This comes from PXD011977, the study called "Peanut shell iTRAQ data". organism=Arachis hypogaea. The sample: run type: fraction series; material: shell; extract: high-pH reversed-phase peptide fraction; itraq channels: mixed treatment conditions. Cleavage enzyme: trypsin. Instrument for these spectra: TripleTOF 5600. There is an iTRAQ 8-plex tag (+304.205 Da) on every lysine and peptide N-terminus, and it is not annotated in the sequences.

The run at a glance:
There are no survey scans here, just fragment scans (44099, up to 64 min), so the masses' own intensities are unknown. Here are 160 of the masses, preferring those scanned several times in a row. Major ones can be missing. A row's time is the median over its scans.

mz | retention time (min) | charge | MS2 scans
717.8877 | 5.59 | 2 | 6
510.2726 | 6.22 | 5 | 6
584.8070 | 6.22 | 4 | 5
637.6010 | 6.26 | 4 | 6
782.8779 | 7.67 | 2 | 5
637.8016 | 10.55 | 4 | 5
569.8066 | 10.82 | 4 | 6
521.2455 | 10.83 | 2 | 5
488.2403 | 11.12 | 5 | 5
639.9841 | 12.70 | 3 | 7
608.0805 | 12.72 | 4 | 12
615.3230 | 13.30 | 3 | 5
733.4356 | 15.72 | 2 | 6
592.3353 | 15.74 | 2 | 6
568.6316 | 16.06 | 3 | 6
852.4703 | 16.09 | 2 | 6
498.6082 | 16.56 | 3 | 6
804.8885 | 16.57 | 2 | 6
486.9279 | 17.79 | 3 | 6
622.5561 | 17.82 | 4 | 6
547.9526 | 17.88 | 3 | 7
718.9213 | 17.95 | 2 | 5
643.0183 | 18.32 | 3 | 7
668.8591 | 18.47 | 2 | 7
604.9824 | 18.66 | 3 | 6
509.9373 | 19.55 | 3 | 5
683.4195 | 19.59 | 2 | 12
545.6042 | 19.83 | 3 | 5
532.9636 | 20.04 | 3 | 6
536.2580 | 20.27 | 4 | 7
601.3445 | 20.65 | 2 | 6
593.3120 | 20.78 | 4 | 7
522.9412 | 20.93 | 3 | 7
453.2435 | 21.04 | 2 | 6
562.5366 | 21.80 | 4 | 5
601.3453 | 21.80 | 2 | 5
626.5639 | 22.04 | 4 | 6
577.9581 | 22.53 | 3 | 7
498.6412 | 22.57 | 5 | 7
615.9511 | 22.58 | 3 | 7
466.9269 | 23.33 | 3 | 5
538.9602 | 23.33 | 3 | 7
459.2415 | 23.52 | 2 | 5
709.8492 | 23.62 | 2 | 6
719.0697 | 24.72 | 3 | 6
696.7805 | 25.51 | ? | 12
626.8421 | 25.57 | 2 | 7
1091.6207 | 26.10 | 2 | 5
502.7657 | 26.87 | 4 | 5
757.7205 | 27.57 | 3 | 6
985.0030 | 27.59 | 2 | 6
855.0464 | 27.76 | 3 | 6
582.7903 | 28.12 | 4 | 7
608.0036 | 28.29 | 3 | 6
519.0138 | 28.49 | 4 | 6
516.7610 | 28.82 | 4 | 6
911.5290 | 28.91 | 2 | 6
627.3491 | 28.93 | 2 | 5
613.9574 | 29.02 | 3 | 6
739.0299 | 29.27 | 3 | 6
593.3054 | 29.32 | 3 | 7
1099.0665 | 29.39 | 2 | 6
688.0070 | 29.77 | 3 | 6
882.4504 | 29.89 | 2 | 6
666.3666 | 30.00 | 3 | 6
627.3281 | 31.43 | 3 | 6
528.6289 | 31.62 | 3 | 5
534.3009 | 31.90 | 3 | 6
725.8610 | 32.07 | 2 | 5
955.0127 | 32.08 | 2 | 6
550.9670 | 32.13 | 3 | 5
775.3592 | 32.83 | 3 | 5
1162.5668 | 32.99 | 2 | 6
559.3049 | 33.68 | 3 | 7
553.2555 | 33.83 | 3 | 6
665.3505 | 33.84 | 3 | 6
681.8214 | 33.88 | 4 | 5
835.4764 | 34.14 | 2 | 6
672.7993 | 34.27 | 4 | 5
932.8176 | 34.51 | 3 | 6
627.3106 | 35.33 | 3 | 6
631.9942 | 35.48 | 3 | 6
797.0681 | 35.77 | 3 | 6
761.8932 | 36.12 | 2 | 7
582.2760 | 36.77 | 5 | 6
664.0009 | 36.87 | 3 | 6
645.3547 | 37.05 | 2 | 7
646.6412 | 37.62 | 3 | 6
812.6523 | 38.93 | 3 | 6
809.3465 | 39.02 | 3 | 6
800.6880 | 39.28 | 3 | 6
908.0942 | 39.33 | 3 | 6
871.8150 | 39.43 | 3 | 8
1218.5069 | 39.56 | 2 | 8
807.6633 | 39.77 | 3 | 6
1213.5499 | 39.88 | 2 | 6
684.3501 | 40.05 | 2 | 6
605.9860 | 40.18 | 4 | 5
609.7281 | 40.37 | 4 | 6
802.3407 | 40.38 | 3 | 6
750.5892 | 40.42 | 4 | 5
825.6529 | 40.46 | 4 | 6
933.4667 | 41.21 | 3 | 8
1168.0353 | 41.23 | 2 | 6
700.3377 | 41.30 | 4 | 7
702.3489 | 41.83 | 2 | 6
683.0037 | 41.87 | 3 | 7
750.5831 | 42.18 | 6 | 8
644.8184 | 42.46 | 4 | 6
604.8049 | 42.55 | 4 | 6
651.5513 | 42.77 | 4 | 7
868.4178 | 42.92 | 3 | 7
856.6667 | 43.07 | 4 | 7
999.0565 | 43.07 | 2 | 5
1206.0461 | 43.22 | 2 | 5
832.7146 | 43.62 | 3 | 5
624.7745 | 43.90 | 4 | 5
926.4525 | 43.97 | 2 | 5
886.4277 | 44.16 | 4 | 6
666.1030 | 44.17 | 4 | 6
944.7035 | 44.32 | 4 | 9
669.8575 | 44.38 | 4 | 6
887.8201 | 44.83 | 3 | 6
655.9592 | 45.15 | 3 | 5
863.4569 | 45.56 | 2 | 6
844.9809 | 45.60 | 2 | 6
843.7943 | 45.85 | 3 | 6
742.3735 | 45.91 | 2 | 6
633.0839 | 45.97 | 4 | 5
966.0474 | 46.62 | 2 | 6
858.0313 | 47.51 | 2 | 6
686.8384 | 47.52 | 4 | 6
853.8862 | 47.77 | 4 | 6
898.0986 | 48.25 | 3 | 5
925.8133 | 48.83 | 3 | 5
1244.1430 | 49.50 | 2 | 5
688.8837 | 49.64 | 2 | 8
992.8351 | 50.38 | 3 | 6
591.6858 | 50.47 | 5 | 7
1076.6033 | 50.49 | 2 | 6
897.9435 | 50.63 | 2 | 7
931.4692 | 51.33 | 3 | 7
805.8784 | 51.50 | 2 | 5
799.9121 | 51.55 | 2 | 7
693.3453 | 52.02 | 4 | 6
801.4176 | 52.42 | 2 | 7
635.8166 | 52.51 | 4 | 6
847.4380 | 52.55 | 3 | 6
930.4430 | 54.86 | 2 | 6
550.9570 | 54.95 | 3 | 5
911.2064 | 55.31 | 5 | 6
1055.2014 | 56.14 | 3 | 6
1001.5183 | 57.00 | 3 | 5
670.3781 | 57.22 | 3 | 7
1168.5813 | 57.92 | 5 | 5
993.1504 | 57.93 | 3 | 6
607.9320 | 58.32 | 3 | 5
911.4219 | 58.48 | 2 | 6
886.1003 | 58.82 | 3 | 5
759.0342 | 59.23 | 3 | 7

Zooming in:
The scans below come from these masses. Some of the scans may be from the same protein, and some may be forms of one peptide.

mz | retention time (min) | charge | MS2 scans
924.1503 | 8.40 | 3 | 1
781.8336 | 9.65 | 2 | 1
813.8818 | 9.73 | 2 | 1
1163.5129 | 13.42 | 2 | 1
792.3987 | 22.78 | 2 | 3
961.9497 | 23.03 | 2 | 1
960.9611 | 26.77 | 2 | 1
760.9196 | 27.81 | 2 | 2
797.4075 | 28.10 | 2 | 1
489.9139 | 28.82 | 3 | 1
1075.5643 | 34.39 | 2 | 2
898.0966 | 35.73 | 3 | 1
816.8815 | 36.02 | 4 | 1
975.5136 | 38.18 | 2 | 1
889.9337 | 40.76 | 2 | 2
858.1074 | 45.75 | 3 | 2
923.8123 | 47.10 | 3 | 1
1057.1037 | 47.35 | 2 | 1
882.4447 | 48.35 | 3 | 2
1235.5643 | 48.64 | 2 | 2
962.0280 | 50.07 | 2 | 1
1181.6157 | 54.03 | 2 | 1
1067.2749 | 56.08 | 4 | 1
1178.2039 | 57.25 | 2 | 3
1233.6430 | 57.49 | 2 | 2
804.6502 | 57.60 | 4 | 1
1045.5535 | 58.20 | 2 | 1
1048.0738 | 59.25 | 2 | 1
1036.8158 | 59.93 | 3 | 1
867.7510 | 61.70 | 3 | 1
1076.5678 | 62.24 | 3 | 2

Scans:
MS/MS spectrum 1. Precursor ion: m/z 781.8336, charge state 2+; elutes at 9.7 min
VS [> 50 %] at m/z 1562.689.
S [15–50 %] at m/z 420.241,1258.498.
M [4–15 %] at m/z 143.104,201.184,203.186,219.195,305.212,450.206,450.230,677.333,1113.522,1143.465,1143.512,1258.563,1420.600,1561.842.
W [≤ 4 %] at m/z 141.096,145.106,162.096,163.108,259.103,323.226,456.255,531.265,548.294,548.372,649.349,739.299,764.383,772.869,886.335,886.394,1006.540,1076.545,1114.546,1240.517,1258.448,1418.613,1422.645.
Ranking: {"DQEFSSDMGSR": 0.98}
From: Puromycin-sensitive aminopeptidase (Ahy_A03g012627, A0A445DU18)
Peaks accounted for: whole tag = 305.212, b1 = 420.241, y4 = 450.206, b2-NH3 = 531.265, b2 = 548.294, a3 = 649.349, b3 = 677.333, y7 = 739.299, b7 = 1113.522, y10 = 1143.465, precursor = 1562.689

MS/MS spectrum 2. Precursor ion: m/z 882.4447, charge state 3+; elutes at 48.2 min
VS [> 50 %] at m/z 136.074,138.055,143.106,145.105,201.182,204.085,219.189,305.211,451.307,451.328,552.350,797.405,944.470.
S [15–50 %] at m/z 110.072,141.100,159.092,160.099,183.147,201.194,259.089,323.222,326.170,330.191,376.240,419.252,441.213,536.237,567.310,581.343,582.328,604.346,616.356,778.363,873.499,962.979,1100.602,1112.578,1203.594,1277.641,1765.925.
Ranking: {"NYSQFVSFPIYTWQEK": 0.90}
From: Uncharacterized protein (Ahy_B07g088881, A0A444YFP3)
Peaks accounted for: imm(Y) = 136.074, imm(W) = 159.092, whole tag = 305.211, b1 = 419.252, y1 = 451.307, b2 = 582.328, b4 = 797.405, b5 = 944.470, b7-H2O = 1112.578, b8 = 1277.641

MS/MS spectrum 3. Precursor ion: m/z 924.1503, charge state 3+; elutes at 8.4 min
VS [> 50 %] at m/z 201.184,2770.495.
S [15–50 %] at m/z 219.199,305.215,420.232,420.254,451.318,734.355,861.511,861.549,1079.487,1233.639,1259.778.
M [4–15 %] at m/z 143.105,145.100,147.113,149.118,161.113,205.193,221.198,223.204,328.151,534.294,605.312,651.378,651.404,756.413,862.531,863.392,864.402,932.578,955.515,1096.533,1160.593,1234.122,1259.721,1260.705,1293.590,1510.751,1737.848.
Ranking: {"DGGAEESEKPETAPIAEK": 0.99}
From: MBD domain-containing protein (Ahy_B01g055378, A0A445AW10)
Peaks accounted for: whole tag = 305.215, internal PET = 328.151, b1 = 420.232, y1 = 451.318, b4 = 605.312, y3 = 651.404, b5 = 734.355, y5 = 861.549, b6 = 863.392, y6 = 932.578, b8 = 1079.487, b17²⁺ = 1160.593, y9 = 1259.721, b11 = 1737.848, precursor = 2770.495

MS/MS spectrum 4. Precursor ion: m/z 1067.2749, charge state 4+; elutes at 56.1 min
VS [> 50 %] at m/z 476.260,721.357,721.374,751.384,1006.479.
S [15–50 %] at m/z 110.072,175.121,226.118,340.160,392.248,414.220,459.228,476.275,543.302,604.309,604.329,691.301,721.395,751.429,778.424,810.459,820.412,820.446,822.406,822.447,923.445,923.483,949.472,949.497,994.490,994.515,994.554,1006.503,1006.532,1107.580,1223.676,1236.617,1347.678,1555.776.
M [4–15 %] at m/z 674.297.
Ranking: {"SSGGQVEGPPGANLFIYHIPQEFGDQELATAFQPFGR": 0.90}
From: RRM domain-containing protein (Ahy_A06g026968, A0A445CM77)
Peaks accounted for: imm(H) = 110.072, y1 = 175.121, internal PQ = 226.118, internal PGAN = 340.160, b1 = 392.248, y4-NH3 = 459.228, y4 = 476.260, y5 = 604.329, b5 = 721.374, y6 = 751.384, b6 = 820.446, y8 = 923.483, b7 = 949.497, y9 = 994.515, b8 = 1006.503, y10 = 1107.580, y11 = 1236.617, y12-NH3 = 1347.678, b14 = 1555.776

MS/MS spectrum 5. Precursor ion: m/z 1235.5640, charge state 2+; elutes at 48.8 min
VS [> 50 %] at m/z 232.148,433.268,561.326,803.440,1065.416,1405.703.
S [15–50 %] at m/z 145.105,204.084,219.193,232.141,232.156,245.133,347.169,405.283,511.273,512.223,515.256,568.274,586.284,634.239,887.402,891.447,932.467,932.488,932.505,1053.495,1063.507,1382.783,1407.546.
Ranking: {"QQLEEMLNDMGGGTEWDGR": 0.90}
From: Protein TIC 40, chloroplastic (Ahy_A01g004188, A0A445EVK2)
Peaks accounted for: y2 = 232.141, y3 = 347.169, a1 = 405.283, b1 = 433.268, b2 = 561.326, b5 = 932.505, b9 = 1405.703

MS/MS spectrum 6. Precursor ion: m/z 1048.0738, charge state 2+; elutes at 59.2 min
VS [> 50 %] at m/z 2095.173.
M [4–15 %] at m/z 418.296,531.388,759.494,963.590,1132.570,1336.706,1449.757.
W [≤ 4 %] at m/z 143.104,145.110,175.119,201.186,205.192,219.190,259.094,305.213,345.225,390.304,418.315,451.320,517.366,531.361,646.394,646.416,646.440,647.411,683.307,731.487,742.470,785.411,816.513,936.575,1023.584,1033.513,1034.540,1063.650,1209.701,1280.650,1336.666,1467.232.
Ranking: {"LIDLGFVFTPVEDAVR": 0.99}
From: NAD-dependent epimerase/dehydratase domain-containing protein (Ahy_B04g069743, A0A444ZDF2)
Peaks accounted for: y1 = 175.119, whole tag = 305.213, y3 = 345.225, a1 = 390.304, b1 = 418.296, b2 = 531.388, b3 = 646.416, b4 = 759.494, y7 = 785.411, b5 = 816.513, b6 = 963.590, y9 = 1033.513, b8 = 1209.701, y12 = 1336.706, y13 = 1449.757, precursor = 2095.173

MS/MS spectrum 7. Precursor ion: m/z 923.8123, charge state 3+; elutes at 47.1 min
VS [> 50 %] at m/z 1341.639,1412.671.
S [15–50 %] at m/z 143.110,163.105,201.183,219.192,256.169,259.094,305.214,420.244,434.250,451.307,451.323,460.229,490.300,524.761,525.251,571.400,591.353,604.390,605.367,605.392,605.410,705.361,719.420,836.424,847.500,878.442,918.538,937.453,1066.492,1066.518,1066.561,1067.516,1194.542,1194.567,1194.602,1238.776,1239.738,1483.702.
Ranking: {"NATNMTEQFAALAAIAQNPGK": 0.99}
From: Puromycin-sensitive aminopeptidase (Ahy_A03g012627, A0A445DU18)
Peaks accounted for: whole tag = 305.214, y1 = 451.323, b2 = 490.300, y3 = 605.392, b5 = 836.424, y5 = 847.500, y6 = 918.538, b7 = 1066.518, b7 isotope = 1067.516, b8 = 1194.567, b9 = 1341.639, b10 = 1412.671, b11 = 1483.702

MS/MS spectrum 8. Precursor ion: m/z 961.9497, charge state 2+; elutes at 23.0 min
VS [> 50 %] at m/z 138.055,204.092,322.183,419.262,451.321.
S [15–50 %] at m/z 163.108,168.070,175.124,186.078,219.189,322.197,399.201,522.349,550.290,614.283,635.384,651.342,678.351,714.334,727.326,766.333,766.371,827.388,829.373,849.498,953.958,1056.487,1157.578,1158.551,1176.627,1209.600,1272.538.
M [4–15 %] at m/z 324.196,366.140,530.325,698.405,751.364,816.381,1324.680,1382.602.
Ranking: {"NMTDTTQLNYDFR": 0.99}
From: Coatomer subunit alpha (Ahy_B03g068055, A0A445A8G9)
Peaks accounted for: y2 = 322.183, b1 = 419.262, b2 = 550.290, b3 = 651.342, y5 = 714.334, b4 = 766.371, y9 = 1157.578, b8 = 1209.600

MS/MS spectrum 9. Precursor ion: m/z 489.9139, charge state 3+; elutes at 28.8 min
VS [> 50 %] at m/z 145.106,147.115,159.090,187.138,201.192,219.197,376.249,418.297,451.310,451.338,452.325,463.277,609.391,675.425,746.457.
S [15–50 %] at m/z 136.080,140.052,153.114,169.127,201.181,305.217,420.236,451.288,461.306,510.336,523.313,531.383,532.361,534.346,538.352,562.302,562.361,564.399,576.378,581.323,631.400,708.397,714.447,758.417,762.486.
Ranking: unassigned

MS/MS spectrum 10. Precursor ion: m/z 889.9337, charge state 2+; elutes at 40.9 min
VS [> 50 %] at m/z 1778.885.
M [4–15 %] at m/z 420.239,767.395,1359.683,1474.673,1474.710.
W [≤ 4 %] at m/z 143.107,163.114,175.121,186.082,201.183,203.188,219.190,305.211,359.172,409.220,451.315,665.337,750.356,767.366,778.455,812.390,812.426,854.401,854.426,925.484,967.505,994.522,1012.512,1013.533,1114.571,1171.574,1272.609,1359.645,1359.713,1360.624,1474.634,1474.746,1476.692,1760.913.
Ranking: {"DTSGFLSPFNFSR": 0.85, "other": 0.15}
Peaks accounted for: y1 = 175.121, whole tag = 305.211, internal PFN = 359.172, y3 = 409.220, b1 = 420.239, b4 = 665.337, y6-NH3 = 750.356, y6 = 767.395, y7 = 854.426, b6 = 925.484, y8 = 967.505, b7-H2O = 994.522, b7 = 1012.512, y9 = 1114.571, y10 = 1171.574, y12 = 1359.683

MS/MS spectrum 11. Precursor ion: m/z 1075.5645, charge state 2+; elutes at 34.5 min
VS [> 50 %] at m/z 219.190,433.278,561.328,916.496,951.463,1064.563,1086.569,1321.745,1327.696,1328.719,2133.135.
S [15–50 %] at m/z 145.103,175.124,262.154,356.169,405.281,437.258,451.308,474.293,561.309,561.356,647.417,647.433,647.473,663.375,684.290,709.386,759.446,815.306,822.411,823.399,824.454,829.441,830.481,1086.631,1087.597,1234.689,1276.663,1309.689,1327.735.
Ranking: {"QQFDQLGLSPEEVISR": 0.45, "QQFDQIGLSPEEVISR": 0.45}
The sequence fits with Ile and with Leu.
From: Protein TIC 40, chloroplastic (Ahy_A01g004188, A0A445EVK2)
Peaks accounted for (top candidate): y2 = 262.154, a1 = 405.281, b1 = 433.278, b2 = 561.328, y7 = 829.441, b6 = 1064.563, y10 = 1086.569, b8 = 1234.689, y12-H2O = 1309.689, y12 = 1327.735

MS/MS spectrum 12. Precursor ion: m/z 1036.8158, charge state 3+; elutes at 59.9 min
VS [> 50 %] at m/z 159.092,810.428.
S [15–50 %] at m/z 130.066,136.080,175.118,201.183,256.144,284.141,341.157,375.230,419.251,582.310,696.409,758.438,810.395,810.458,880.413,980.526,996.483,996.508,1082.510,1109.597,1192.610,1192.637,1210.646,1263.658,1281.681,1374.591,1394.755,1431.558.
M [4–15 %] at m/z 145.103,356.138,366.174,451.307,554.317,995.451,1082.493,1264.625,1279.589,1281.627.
Ranking: {"NYLDWLTALPWGEYSDENFDVTR": 0.99}
From: Lon protease homolog, mitochondrial (Ahy_B09g096340, A0A444XK44)
Peaks accounted for: imm(W) = 159.092, y1 = 175.118, internal PW-CO = 256.144, internal PW = 284.141, internal PWG = 341.157, y3 = 375.230, b1 = 419.251, a2 = 554.317, b2 = 582.310, b4 = 810.428, y7 = 880.413, y8 = 995.451, b5 = 996.508, y9 = 1082.493, b6 = 1109.597, b7-H2O = 1192.637, b7 = 1210.646, b8-H2O = 1263.658, b8 = 1281.681, y11 = 1374.591, b9 = 1394.755

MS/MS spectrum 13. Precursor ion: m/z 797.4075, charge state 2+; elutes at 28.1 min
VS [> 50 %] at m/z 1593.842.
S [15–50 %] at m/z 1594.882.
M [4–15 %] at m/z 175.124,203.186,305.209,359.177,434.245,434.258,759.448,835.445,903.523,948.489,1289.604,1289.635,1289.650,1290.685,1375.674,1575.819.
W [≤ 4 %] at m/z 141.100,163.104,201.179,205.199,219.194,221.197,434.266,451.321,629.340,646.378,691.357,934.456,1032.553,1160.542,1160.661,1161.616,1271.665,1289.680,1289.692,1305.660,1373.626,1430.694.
Ranking: {"EQEGSLPNFLR": 0.90}
From: Rieske domain-containing protein (Ahy_B10g104637, A0A444X626)
Peaks accounted for: b1 = 434.258, y5-NH3 = 629.340, y5 = 646.378, b3 = 691.357, y6 = 759.448, b6 = 948.489, y9 = 1032.553, b9-NH3 = 1289.635

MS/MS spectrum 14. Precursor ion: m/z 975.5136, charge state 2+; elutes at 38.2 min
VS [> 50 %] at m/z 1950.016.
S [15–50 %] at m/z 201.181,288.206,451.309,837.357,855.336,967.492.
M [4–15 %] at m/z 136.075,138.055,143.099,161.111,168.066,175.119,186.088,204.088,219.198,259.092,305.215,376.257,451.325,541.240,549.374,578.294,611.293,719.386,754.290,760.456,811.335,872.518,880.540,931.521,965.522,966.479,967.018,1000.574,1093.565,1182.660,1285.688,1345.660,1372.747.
Ranking: {"ASDSANLDSAAELLIR": 0.90}
From: glutamate synthase (ferredoxin) (Ahy_B06g080360, A0A444YHX7)
Peaks accounted for: y1 = 175.119, y2 = 288.206, whole tag = 305.215, b1 = 376.257, y8 = 872.518, precursor-NH3²⁺ = 967.018, y12 = 1285.688, y13 = 1372.747

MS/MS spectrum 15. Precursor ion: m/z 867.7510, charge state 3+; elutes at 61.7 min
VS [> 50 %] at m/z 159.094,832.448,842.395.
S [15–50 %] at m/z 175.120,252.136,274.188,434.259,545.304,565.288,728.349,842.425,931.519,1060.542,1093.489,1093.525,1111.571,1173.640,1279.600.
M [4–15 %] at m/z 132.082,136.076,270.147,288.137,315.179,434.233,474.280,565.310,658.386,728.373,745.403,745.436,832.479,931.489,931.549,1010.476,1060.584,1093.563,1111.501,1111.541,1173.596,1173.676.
Ranking: {"EMYNPATWMLEVSSIAAEVR": 0.99}
From: ABC transporter G family member (Ahy_B08g094432, A0A444Y907)
Peaks accounted for: imm(Y) = 136.076, imm(W) = 159.094, y1 = 175.120, y2 = 274.188, b1 = 434.259, y5 = 545.304, b2 = 565.288, y6 = 658.386, b3 = 728.349, y8 = 832.448, b4 = 842.395, y9 = 931.519, b6 = 1010.476, y10 = 1060.584, b7-H2O = 1093.525, b7 = 1111.541, y11 = 1173.640, b8-H2O = 1279.600

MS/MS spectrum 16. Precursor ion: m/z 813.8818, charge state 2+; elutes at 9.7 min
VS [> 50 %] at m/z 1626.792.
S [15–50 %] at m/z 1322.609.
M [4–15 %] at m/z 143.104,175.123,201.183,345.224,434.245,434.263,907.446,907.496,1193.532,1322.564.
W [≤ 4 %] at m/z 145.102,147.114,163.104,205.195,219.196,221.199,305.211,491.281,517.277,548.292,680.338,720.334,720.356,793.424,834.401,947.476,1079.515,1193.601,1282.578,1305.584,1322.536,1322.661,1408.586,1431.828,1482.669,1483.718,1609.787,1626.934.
Ranking: {"EGGGN(+0.98)NIYGDAVR": 0.85, "EGGGNN(+0.98)IYGDAVR": 0.10}
The site of the modification is ambiguous.
From: Glutathione synthetase (Ahy_B06g081108, A0A444YK58)
Peaks accounted for (top candidate): whole tag = 305.211, y3 = 345.224, b1 = 434.263, b2 = 491.281, y5 = 517.277, b3 = 548.292, y6 = 680.338, b5 = 720.356, y7 = 793.424, b6 = 834.401, y8 = 907.446, b7 = 947.476, y10 = 1079.515, y12 = 1193.532, b10 = 1282.578

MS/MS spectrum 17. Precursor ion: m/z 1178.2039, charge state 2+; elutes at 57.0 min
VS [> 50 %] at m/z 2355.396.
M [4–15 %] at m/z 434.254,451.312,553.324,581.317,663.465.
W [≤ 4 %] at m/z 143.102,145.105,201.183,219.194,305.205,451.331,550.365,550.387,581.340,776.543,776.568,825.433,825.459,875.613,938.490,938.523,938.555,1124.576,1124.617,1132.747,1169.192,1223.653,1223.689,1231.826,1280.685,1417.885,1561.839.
Ranking: {"EFPFIGEVGLSVIIVK": 0.99}
From: Cupin type-1 domain-containing protein (Ahy_A03g010686, A0A445DN63)
Peaks accounted for: b1 = 434.254, y1 = 451.312, y2 = 550.387, a2 = 553.324, b2 = 581.317, y3 = 663.465, y4 = 776.543, b4 = 825.433, y5 = 875.613, b5 = 938.523, b7 = 1124.576, y8 = 1132.747, precursor-H2O²⁺ = 1169.192, b8 = 1223.653, y9 = 1231.826, b9 = 1280.685, y11 = 1417.885, b12-H2O = 1561.839, precursor = 2355.396

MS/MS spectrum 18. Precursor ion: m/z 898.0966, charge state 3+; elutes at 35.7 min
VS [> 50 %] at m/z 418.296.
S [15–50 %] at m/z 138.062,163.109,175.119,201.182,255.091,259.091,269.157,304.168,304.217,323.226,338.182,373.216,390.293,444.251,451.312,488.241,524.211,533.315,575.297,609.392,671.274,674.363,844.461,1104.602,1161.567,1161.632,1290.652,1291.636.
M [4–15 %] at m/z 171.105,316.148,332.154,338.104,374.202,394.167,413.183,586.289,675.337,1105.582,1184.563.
Ranking: {"LPPMSEENEAEGPYAVVMAPTR": 0.90}
From: DEAD-box ATP-dependent RNA helicase 21 (Ahy_B01g056206, A0A445AYA8)
Peaks accounted for: y1 = 175.119, y3 = 373.216, internal PPMS = 413.183, b1 = 418.296, y4 = 444.251, y5 = 575.297, internal PPMSEE = 671.274, y6 = 674.363, y8 = 844.461, y10 = 1104.602, y11 = 1161.632, y12 = 1290.652

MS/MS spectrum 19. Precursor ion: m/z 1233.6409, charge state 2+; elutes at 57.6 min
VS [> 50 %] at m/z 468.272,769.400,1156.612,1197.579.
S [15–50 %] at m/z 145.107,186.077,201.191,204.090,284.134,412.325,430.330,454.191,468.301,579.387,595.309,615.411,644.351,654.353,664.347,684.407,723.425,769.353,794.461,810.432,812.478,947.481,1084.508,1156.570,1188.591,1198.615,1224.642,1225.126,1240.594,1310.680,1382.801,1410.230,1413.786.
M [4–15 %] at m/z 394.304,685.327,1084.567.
Ranking: {"YWDWELINETQPIWLR": 0.90}
From: Uncharacterized protein (Ahy_B07g088881, A0A444YFP3)
Peaks accounted for: b1 = 468.272, b2 = 654.353, y5 = 684.407, y6 = 812.478, b5 = 1084.508, y9 = 1156.612, b6 = 1197.579, precursor-H2O²⁺ = 1224.642, precursor-NH3²⁺ = 1225.126, b7 = 1310.680, y11 = 1382.801

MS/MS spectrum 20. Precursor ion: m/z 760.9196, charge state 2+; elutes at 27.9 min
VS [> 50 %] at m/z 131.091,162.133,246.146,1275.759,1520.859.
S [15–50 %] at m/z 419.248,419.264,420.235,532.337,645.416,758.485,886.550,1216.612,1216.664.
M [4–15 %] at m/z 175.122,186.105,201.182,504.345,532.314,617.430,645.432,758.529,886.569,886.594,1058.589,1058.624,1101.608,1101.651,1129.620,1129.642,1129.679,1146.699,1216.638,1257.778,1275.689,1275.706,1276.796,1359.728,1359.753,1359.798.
Ranking: unidentified

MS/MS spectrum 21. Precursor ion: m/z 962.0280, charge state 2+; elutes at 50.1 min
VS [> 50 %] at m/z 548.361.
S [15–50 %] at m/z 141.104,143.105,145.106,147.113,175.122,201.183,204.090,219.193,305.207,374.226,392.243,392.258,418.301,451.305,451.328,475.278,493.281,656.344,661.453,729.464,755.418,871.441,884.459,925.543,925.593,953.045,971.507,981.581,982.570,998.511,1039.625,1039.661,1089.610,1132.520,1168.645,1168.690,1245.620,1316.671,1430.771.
Ranking: {"STYVENPVSLLGALR": 0.99}
From: ATP-dependent DNA helicase 2 subunit KU80 (Ahy_A02g006247, A0A445E9Q4)
Peaks accounted for: y1 = 175.122, b1 = 392.243, b2-H2O = 475.278, b3 = 656.344, y7 = 729.464, b4 = 755.418, b5 = 884.459, y9 = 925.593, precursor-H2O²⁺ = 953.045, b6 = 998.511, y10 = 1039.625, y11 = 1168.690

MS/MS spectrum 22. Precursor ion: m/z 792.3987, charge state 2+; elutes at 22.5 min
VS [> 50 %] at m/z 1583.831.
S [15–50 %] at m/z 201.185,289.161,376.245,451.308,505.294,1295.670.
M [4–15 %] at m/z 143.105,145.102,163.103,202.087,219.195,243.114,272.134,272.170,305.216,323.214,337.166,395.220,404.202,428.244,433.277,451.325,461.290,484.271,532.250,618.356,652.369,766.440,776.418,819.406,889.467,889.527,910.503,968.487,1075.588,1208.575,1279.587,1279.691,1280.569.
Ranking: {"AEFLSTVENNR": 0.99}
From: Puromycin-sensitive aminopeptidase (Ahy_A03g012627, A0A445DU18)
Peaks accounted for: y2-NH3 = 272.134, y2 = 289.161, b1 = 376.245, b2 = 505.294, y4 = 532.250, b3 = 652.369, y7 = 819.406, y10 = 1208.575, b9 = 1295.670, precursor = 1583.831

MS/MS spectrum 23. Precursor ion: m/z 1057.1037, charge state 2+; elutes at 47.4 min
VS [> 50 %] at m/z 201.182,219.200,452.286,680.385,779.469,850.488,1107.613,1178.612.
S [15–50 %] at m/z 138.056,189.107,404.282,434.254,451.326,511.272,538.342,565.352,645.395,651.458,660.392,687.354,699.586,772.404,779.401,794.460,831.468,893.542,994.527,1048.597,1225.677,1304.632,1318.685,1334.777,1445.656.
Ranking: {"FLDVASGIIVTNQK": 0.99}
From: 3'(2'),5'-bisphosphate nucleotidase (Ahy_B03g062042, A0A444ZSZ3)
Peaks accounted for: y1 = 451.326, b1 = 452.286, b2 = 565.352, b3 = 680.385, b4 = 779.469, y4 = 794.460, y13²⁺ = 831.468, b5 = 850.488, y5 = 893.542, b7 = 994.527, precursor-NH3²⁺ = 1048.597, b8 = 1107.613, y10 = 1334.777

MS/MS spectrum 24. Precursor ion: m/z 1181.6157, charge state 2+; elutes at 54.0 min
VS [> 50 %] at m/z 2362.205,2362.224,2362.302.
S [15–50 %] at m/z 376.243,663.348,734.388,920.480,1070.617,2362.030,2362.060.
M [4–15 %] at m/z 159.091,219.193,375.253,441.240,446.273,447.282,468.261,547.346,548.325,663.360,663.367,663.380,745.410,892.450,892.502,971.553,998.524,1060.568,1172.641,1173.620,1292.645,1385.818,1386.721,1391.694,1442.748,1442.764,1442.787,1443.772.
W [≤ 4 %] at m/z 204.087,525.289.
Ranking: {"AATDAWGTVDVLINNAGITR": 0.99}
From: 3-oxoacyl-[acyl-carrier-protein] reductase (Ahy_A10g050549, A0A445B9N4)
Peaks accounted for: imm(W) = 159.091, b1 = 376.243, y4 = 446.273, b2 = 447.282, b3 = 548.325, b4 = 663.360, b5 = 734.388, y7 = 745.410, b6 = 920.480, y9 = 971.553, y10 = 1070.617, precursor-H2O²⁺ = 1172.641, b10 = 1292.645, b11 = 1391.694, y14 = 1442.787

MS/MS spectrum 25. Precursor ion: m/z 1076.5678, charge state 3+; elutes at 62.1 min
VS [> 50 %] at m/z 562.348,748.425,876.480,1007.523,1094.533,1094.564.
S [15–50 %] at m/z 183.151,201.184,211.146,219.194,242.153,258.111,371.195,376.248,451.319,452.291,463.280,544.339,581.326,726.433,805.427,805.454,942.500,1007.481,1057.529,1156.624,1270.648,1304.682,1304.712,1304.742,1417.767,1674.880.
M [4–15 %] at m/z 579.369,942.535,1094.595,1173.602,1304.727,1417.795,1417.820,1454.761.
Ranking: {"ASVWGAMSPIIQEVALNVDSEFQK": 0.99}
From: Cupin type-1 domain-containing protein (Ahy_A03g010686, A0A445DN63)
Peaks accounted for: b1 = 376.248, y1 = 451.319, b2 = 463.280, b3-H2O = 544.339, b3 = 562.348, y2 = 579.369, internal PIIQE = 581.326, y3 = 726.433, b4 = 748.425, b5 = 805.454, b6 = 876.480, y5 = 942.535, b7 = 1007.523, y6 = 1057.529, b8 = 1094.564, y7 = 1156.624, b9-H2O = 1173.602, y8 = 1270.648, b10 = 1304.712, y23-H2O²⁺ = 1417.767, b11 = 1417.795, y10 = 1454.761, b13 = 1674.880

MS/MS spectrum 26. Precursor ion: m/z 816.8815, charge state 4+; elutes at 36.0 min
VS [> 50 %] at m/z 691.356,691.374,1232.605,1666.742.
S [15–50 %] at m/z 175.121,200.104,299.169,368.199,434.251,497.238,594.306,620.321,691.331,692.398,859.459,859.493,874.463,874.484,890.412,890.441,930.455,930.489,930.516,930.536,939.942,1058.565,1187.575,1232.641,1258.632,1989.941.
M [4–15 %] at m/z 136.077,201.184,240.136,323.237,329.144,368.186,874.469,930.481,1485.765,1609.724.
Ranking: {"EEEGEERENRGGTTLAGSGAAVAVEDGNR": 0.50, "other": 0.50}
From: Reverse transcriptase zinc-binding domain-containing protein (Ahy_B09g096068, A0A444XHZ4), if the peptide is right
Peaks accounted for: y1 = 175.121, b1 = 434.251, y20³⁺ = 620.321, y9 = 930.455, b14²⁺ = 939.942, y25²⁺ = 1258.632

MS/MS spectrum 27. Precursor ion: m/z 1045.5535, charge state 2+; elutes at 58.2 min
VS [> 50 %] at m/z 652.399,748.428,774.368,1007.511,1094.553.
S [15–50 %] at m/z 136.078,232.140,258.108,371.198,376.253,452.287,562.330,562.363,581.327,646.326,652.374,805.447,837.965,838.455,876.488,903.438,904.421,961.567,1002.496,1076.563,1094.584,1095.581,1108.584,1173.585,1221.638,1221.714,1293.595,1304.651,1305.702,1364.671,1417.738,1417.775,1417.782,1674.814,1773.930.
Compared with scan 25, this peptide measures about 1137.59 Da lighter. Shared peaks include scan 25's b1, b4, b5, b6, b7, b8 and b11.
Ranking: {"ASVWGAMSPIIQEVALN": 0.99}
From: Cupin type-1 domain-containing protein (Ahy_A03g010686, A0A445DN63)
Peaks accounted for: b1 = 376.253, internal PIIQ = 452.287, internal PIIQE = 581.327, b4 = 748.428, b5 = 805.447, b6 = 876.488, b7 = 1007.511, b8-H2O = 1076.563, b8 = 1094.553, b9-H2O = 1173.585, b11 = 1417.782, b14 = 1773.930

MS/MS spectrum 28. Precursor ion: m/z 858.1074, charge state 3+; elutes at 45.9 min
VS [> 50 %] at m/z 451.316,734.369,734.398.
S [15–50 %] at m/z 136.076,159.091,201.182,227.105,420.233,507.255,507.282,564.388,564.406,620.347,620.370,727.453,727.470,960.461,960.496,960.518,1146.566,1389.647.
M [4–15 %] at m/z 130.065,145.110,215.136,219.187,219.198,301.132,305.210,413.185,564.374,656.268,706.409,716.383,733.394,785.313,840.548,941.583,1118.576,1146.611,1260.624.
Ranking: {"DSLNPEWNEELTLYIK": 0.99}
From: C2 domain-containing protein (Ahy_A04g020162, A0A445DHA9)
Peaks accounted for: imm(Y) = 136.076, imm(W) = 159.091, internal PE = 227.105, internal WN = 301.132, whole tag = 305.210, internal PEW = 413.185, b1 = 420.233, y1 = 451.316, b2 = 507.282, y2 = 564.406, b3 = 620.347, internal PEWNE = 656.268, b4-H2O = 716.383, y3 = 727.470, b4 = 734.398, internal PEWNEE = 785.313, y4 = 840.548, y5 = 941.583, b6 = 960.496, a7 = 1118.576, b7 = 1146.566, b8 = 1260.624, b9 = 1389.647

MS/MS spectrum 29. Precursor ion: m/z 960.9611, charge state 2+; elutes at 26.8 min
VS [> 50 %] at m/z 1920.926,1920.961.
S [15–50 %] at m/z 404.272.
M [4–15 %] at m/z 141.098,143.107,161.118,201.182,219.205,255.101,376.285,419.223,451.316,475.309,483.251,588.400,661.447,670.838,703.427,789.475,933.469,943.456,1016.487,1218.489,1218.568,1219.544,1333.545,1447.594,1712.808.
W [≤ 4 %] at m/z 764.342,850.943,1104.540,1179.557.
Ranking: {"VALDSDAWEFGGHGR": 0.90}
From: 1,4-alpha-glucan-branching enzyme 1, chloroplastic/amyloplastic (Ahy_A07g034846, A0A445CD40)
Peaks accounted for: a1 = 376.285, b2 = 475.309, y5 = 483.251, b3 = 588.400, b4 = 703.427, y9 = 1016.487, y12 = 1333.545

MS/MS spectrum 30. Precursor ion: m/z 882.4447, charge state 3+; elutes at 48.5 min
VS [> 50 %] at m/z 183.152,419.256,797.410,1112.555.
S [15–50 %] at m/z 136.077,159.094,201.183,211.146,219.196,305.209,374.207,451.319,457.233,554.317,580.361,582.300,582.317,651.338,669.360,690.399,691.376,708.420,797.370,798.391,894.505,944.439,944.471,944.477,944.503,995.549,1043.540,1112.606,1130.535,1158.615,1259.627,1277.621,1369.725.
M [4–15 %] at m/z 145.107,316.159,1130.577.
Same precursor as scan 2 and at about the same time. Recurring here: scan 2's b1, b2, b4 and b5.
Ranking: {"NYSQFVSFPIYTWQEK": 0.99}
From: Uncharacterized protein (Ahy_B07g088881, A0A444YFP3)
Peaks accounted for: imm(Y) = 136.077, imm(W) = 159.094, internal PI = 211.146, internal PIY = 374.207, b1 = 419.256, y1 = 451.319, a2 = 554.317, y2 = 580.361, b2 = 582.317, b3-H2O = 651.338, b3 = 669.360, y3 = 708.420, b4 = 797.410, y4 = 894.505, b5 = 944.477, y5 = 995.549, b6 = 1043.540, b7-H2O = 1112.555, b7 = 1130.577, y6 = 1158.615, b8-H2O = 1259.627

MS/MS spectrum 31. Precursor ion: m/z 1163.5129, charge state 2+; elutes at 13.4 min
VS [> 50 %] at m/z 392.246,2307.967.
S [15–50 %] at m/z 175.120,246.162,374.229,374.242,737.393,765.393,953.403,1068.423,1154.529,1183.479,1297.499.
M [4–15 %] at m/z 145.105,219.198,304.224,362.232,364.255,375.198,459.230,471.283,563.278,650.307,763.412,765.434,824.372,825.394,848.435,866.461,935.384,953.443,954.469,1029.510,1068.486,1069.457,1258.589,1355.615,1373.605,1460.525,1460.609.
Ranking: {"SPFETYNDDESSSSTEAR": 0.99}
From: Protein TIC 40, chloroplastic (Ahy_A01g004188, A0A445EVK2)
Peaks accounted for: y1 = 175.120, a1 = 364.255, y3 = 375.198, b1 = 392.246, b2-H2O = 471.283, y5 = 563.278, y6 = 650.307, b4 = 765.393, y8 = 824.372, b5-H2O = 848.435, b5 = 866.461, y9 = 953.403, b6 = 1029.510, y10 = 1068.423, precursor-H2O²⁺ = 1154.529, y11 = 1183.479, b8 = 1258.589, y12 = 1297.499, b9-H2O = 1355.615, b9 = 1373.605

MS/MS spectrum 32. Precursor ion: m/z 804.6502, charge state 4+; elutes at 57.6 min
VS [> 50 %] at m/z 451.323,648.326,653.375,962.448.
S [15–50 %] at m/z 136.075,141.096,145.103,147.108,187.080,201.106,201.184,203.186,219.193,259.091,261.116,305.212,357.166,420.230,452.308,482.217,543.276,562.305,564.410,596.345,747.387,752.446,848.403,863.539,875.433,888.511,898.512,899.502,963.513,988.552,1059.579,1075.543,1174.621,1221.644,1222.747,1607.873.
Ranking: {"DAAGDNNLIGQFGVGFYSAFLVSDK as its M+2 isotope": 0.75, "DAAGDNNLIGQ(+0.98)FGVGFYSAFLVSDK as its M+1 isotope": 0.15}
Either deamidation, or the instrument picked a heavier isotope.
From: Uncharacterized protein (Ahy_B07g088881, A0A444YFP3)
Peaks accounted for (top candidate): imm(Y) = 136.075, whole tag = 305.212, y1 = 451.323, b3 = 562.305, y3 = 653.375, y4 = 752.446, b6 = 848.403, b7 = 962.448, b8 = 1075.543, y19-H2O²⁺ = 1174.621

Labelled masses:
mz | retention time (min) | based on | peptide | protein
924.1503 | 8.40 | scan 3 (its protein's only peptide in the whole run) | DGGAEESEKPETAPIAEK | MBD domain-containing protein (A0A445AW10) (rests on one peptide)
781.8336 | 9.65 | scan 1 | DQEFSSDMGSR | Puromycin-sensitive aminopeptidase (A0A445DU18)
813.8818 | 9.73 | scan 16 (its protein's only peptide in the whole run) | EGGGN(+0.98)NIYGDAVR (site uncertain) | Glutathione synthetase (A0A444YK58) (rests on one peptide)
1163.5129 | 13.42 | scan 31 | SPFETYNDDESSSSTEAR | Protein TIC 40, chloroplastic (A0A445EVK2)
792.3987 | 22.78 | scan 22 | AEFLSTVENNR | Puromycin-sensitive aminopeptidase (A0A445DU18)
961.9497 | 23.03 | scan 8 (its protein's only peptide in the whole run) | NMTDTTQLNYDFR | Coatomer subunit alpha (A0A445A8G9) (rests on one peptide)
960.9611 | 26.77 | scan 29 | VALDSDAWEFGGHGR | 1,4-alpha-glucan-branching enzyme 1, chloroplastic/amyloplastic (A0A445CD40)
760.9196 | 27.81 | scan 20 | not assigned | -
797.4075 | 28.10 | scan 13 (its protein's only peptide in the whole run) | EQEGSLPNFLR | Rieske domain-containing protein (A0A444X626) (rests on one peptide)
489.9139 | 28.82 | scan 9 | not assigned | -
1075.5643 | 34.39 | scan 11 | QQFDQLGLSPEEVISR (I or L uncertain) | Protein TIC 40, chloroplastic (A0A445EVK2)
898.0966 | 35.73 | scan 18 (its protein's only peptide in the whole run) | LPPMSEENEAEGPYAVVMAPTR | DEAD-box ATP-dependent RNA helicase 21 (A0A445AYA8) (rests on one peptide)
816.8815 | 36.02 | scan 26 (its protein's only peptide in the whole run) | EEEGEERENRGGTTLAGSGAAVAVEDGNR (uncertain) | Reverse transcriptase zinc-binding domain-containing protein (A0A444XHZ4), if the peptide is right (rests on one peptide)
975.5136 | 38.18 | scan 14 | ASDSANLDSAAELLIR | glutamate synthase (ferredoxin) (A0A444YHX7)
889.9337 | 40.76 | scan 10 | DTSGFLSPFNFSR | -
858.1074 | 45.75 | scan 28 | DSLNPEWNEELTLYIK | C2 domain-containing protein (A0A445DHA9)
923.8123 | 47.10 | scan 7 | NATNMTEQFAALAAIAQNPGK | Puromycin-sensitive aminopeptidase (A0A445DU18)
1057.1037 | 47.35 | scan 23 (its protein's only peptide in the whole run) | FLDVASGIIVTNQK | 3'(2'),5'-bisphosphate nucleotidase (A0A444ZSZ3) (rests on one peptide)
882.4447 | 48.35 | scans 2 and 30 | NYSQFVSFPIYTWQEK | Uncharacterized protein (A0A444YFP3)
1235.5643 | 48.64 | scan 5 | QQLEEMLNDMGGGTEWDGR | Protein TIC 40, chloroplastic (A0A445EVK2)
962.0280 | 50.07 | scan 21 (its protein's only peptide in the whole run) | STYVENPVSLLGALR | ATP-dependent DNA helicase 2 subunit KU80 (A0A445E9Q4) (rests on one peptide)
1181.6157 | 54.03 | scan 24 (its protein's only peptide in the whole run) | AATDAWGTVDVLINNAGITR | 3-oxoacyl-[acyl-carrier-protein] reductase (A0A445B9N4) (rests on one peptide)
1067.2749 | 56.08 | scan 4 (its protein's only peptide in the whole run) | SSGGQVEGPPGANLFIYHIPQEFGDQELATAFQPFGR | RRM domain-containing protein (A0A445CM77) (rests on one peptide)
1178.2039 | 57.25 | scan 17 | EFPFIGEVGLSVIIVK | Cupin type-1 domain-containing protein (A0A445DN63)
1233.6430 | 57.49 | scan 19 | YWDWELINETQPIWLR | Uncharacterized protein (A0A444YFP3)
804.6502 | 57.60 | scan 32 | DAAGDNNLIGQFGVGFYSAFLVSDK as its M+2 isotope (uncertain) | Uncharacterized protein (A0A444YFP3)
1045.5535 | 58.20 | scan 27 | ASVWGAMSPIIQEVALN | Cupin type-1 domain-containing protein (A0A445DN63)
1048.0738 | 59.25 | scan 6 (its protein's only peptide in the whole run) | LIDLGFVFTPVEDAVR | NAD-dependent epimerase/dehydratase domain-containing protein (A0A444ZDF2) (rests on one peptide)
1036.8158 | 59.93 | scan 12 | NYLDWLTALPWGEYSDENFDVTR | Lon protease homolog, mitochondrial (A0A444XK44)
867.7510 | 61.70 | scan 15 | EMYNPATWMLEVSSIAAEVR | ABC transporter G family member (A0A444Y907)
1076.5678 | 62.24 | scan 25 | ASVWGAMSPIIQEVALNVDSEFQK | Cupin type-1 domain-containing protein (A0A445DN63)

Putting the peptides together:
- Scans 1, 7 and 22: 3 peptides of Puromycin-sensitive aminopeptidase (Ahy_A03g012627, A0A445DU18). These scans cover residues 425-435, 805-815 and 858-878 of its 1022 residues.
- Scans 2, 19, 30 and 32: 3 peptides of Uncharacterized protein (Ahy_B07g088881, A0A444YFP3). These scans cover residues 195-219, 285-300 and 337-352 of its 789 residues.
- Scans 5, 11 and 31: 3 peptides of Protein TIC 40, chloroplastic (Ahy_A01g004188, A0A445EVK2). These scans cover residues 140-157, 230-248 and 265-280 of its 340 residues.
- Scans 17, 25 and 27: 3 peptides of Cupin type-1 domain-containing protein (Ahy_A03g010686, A0A445DN63). These scans cover residues 274-289 and 376-399 of its 416 residues.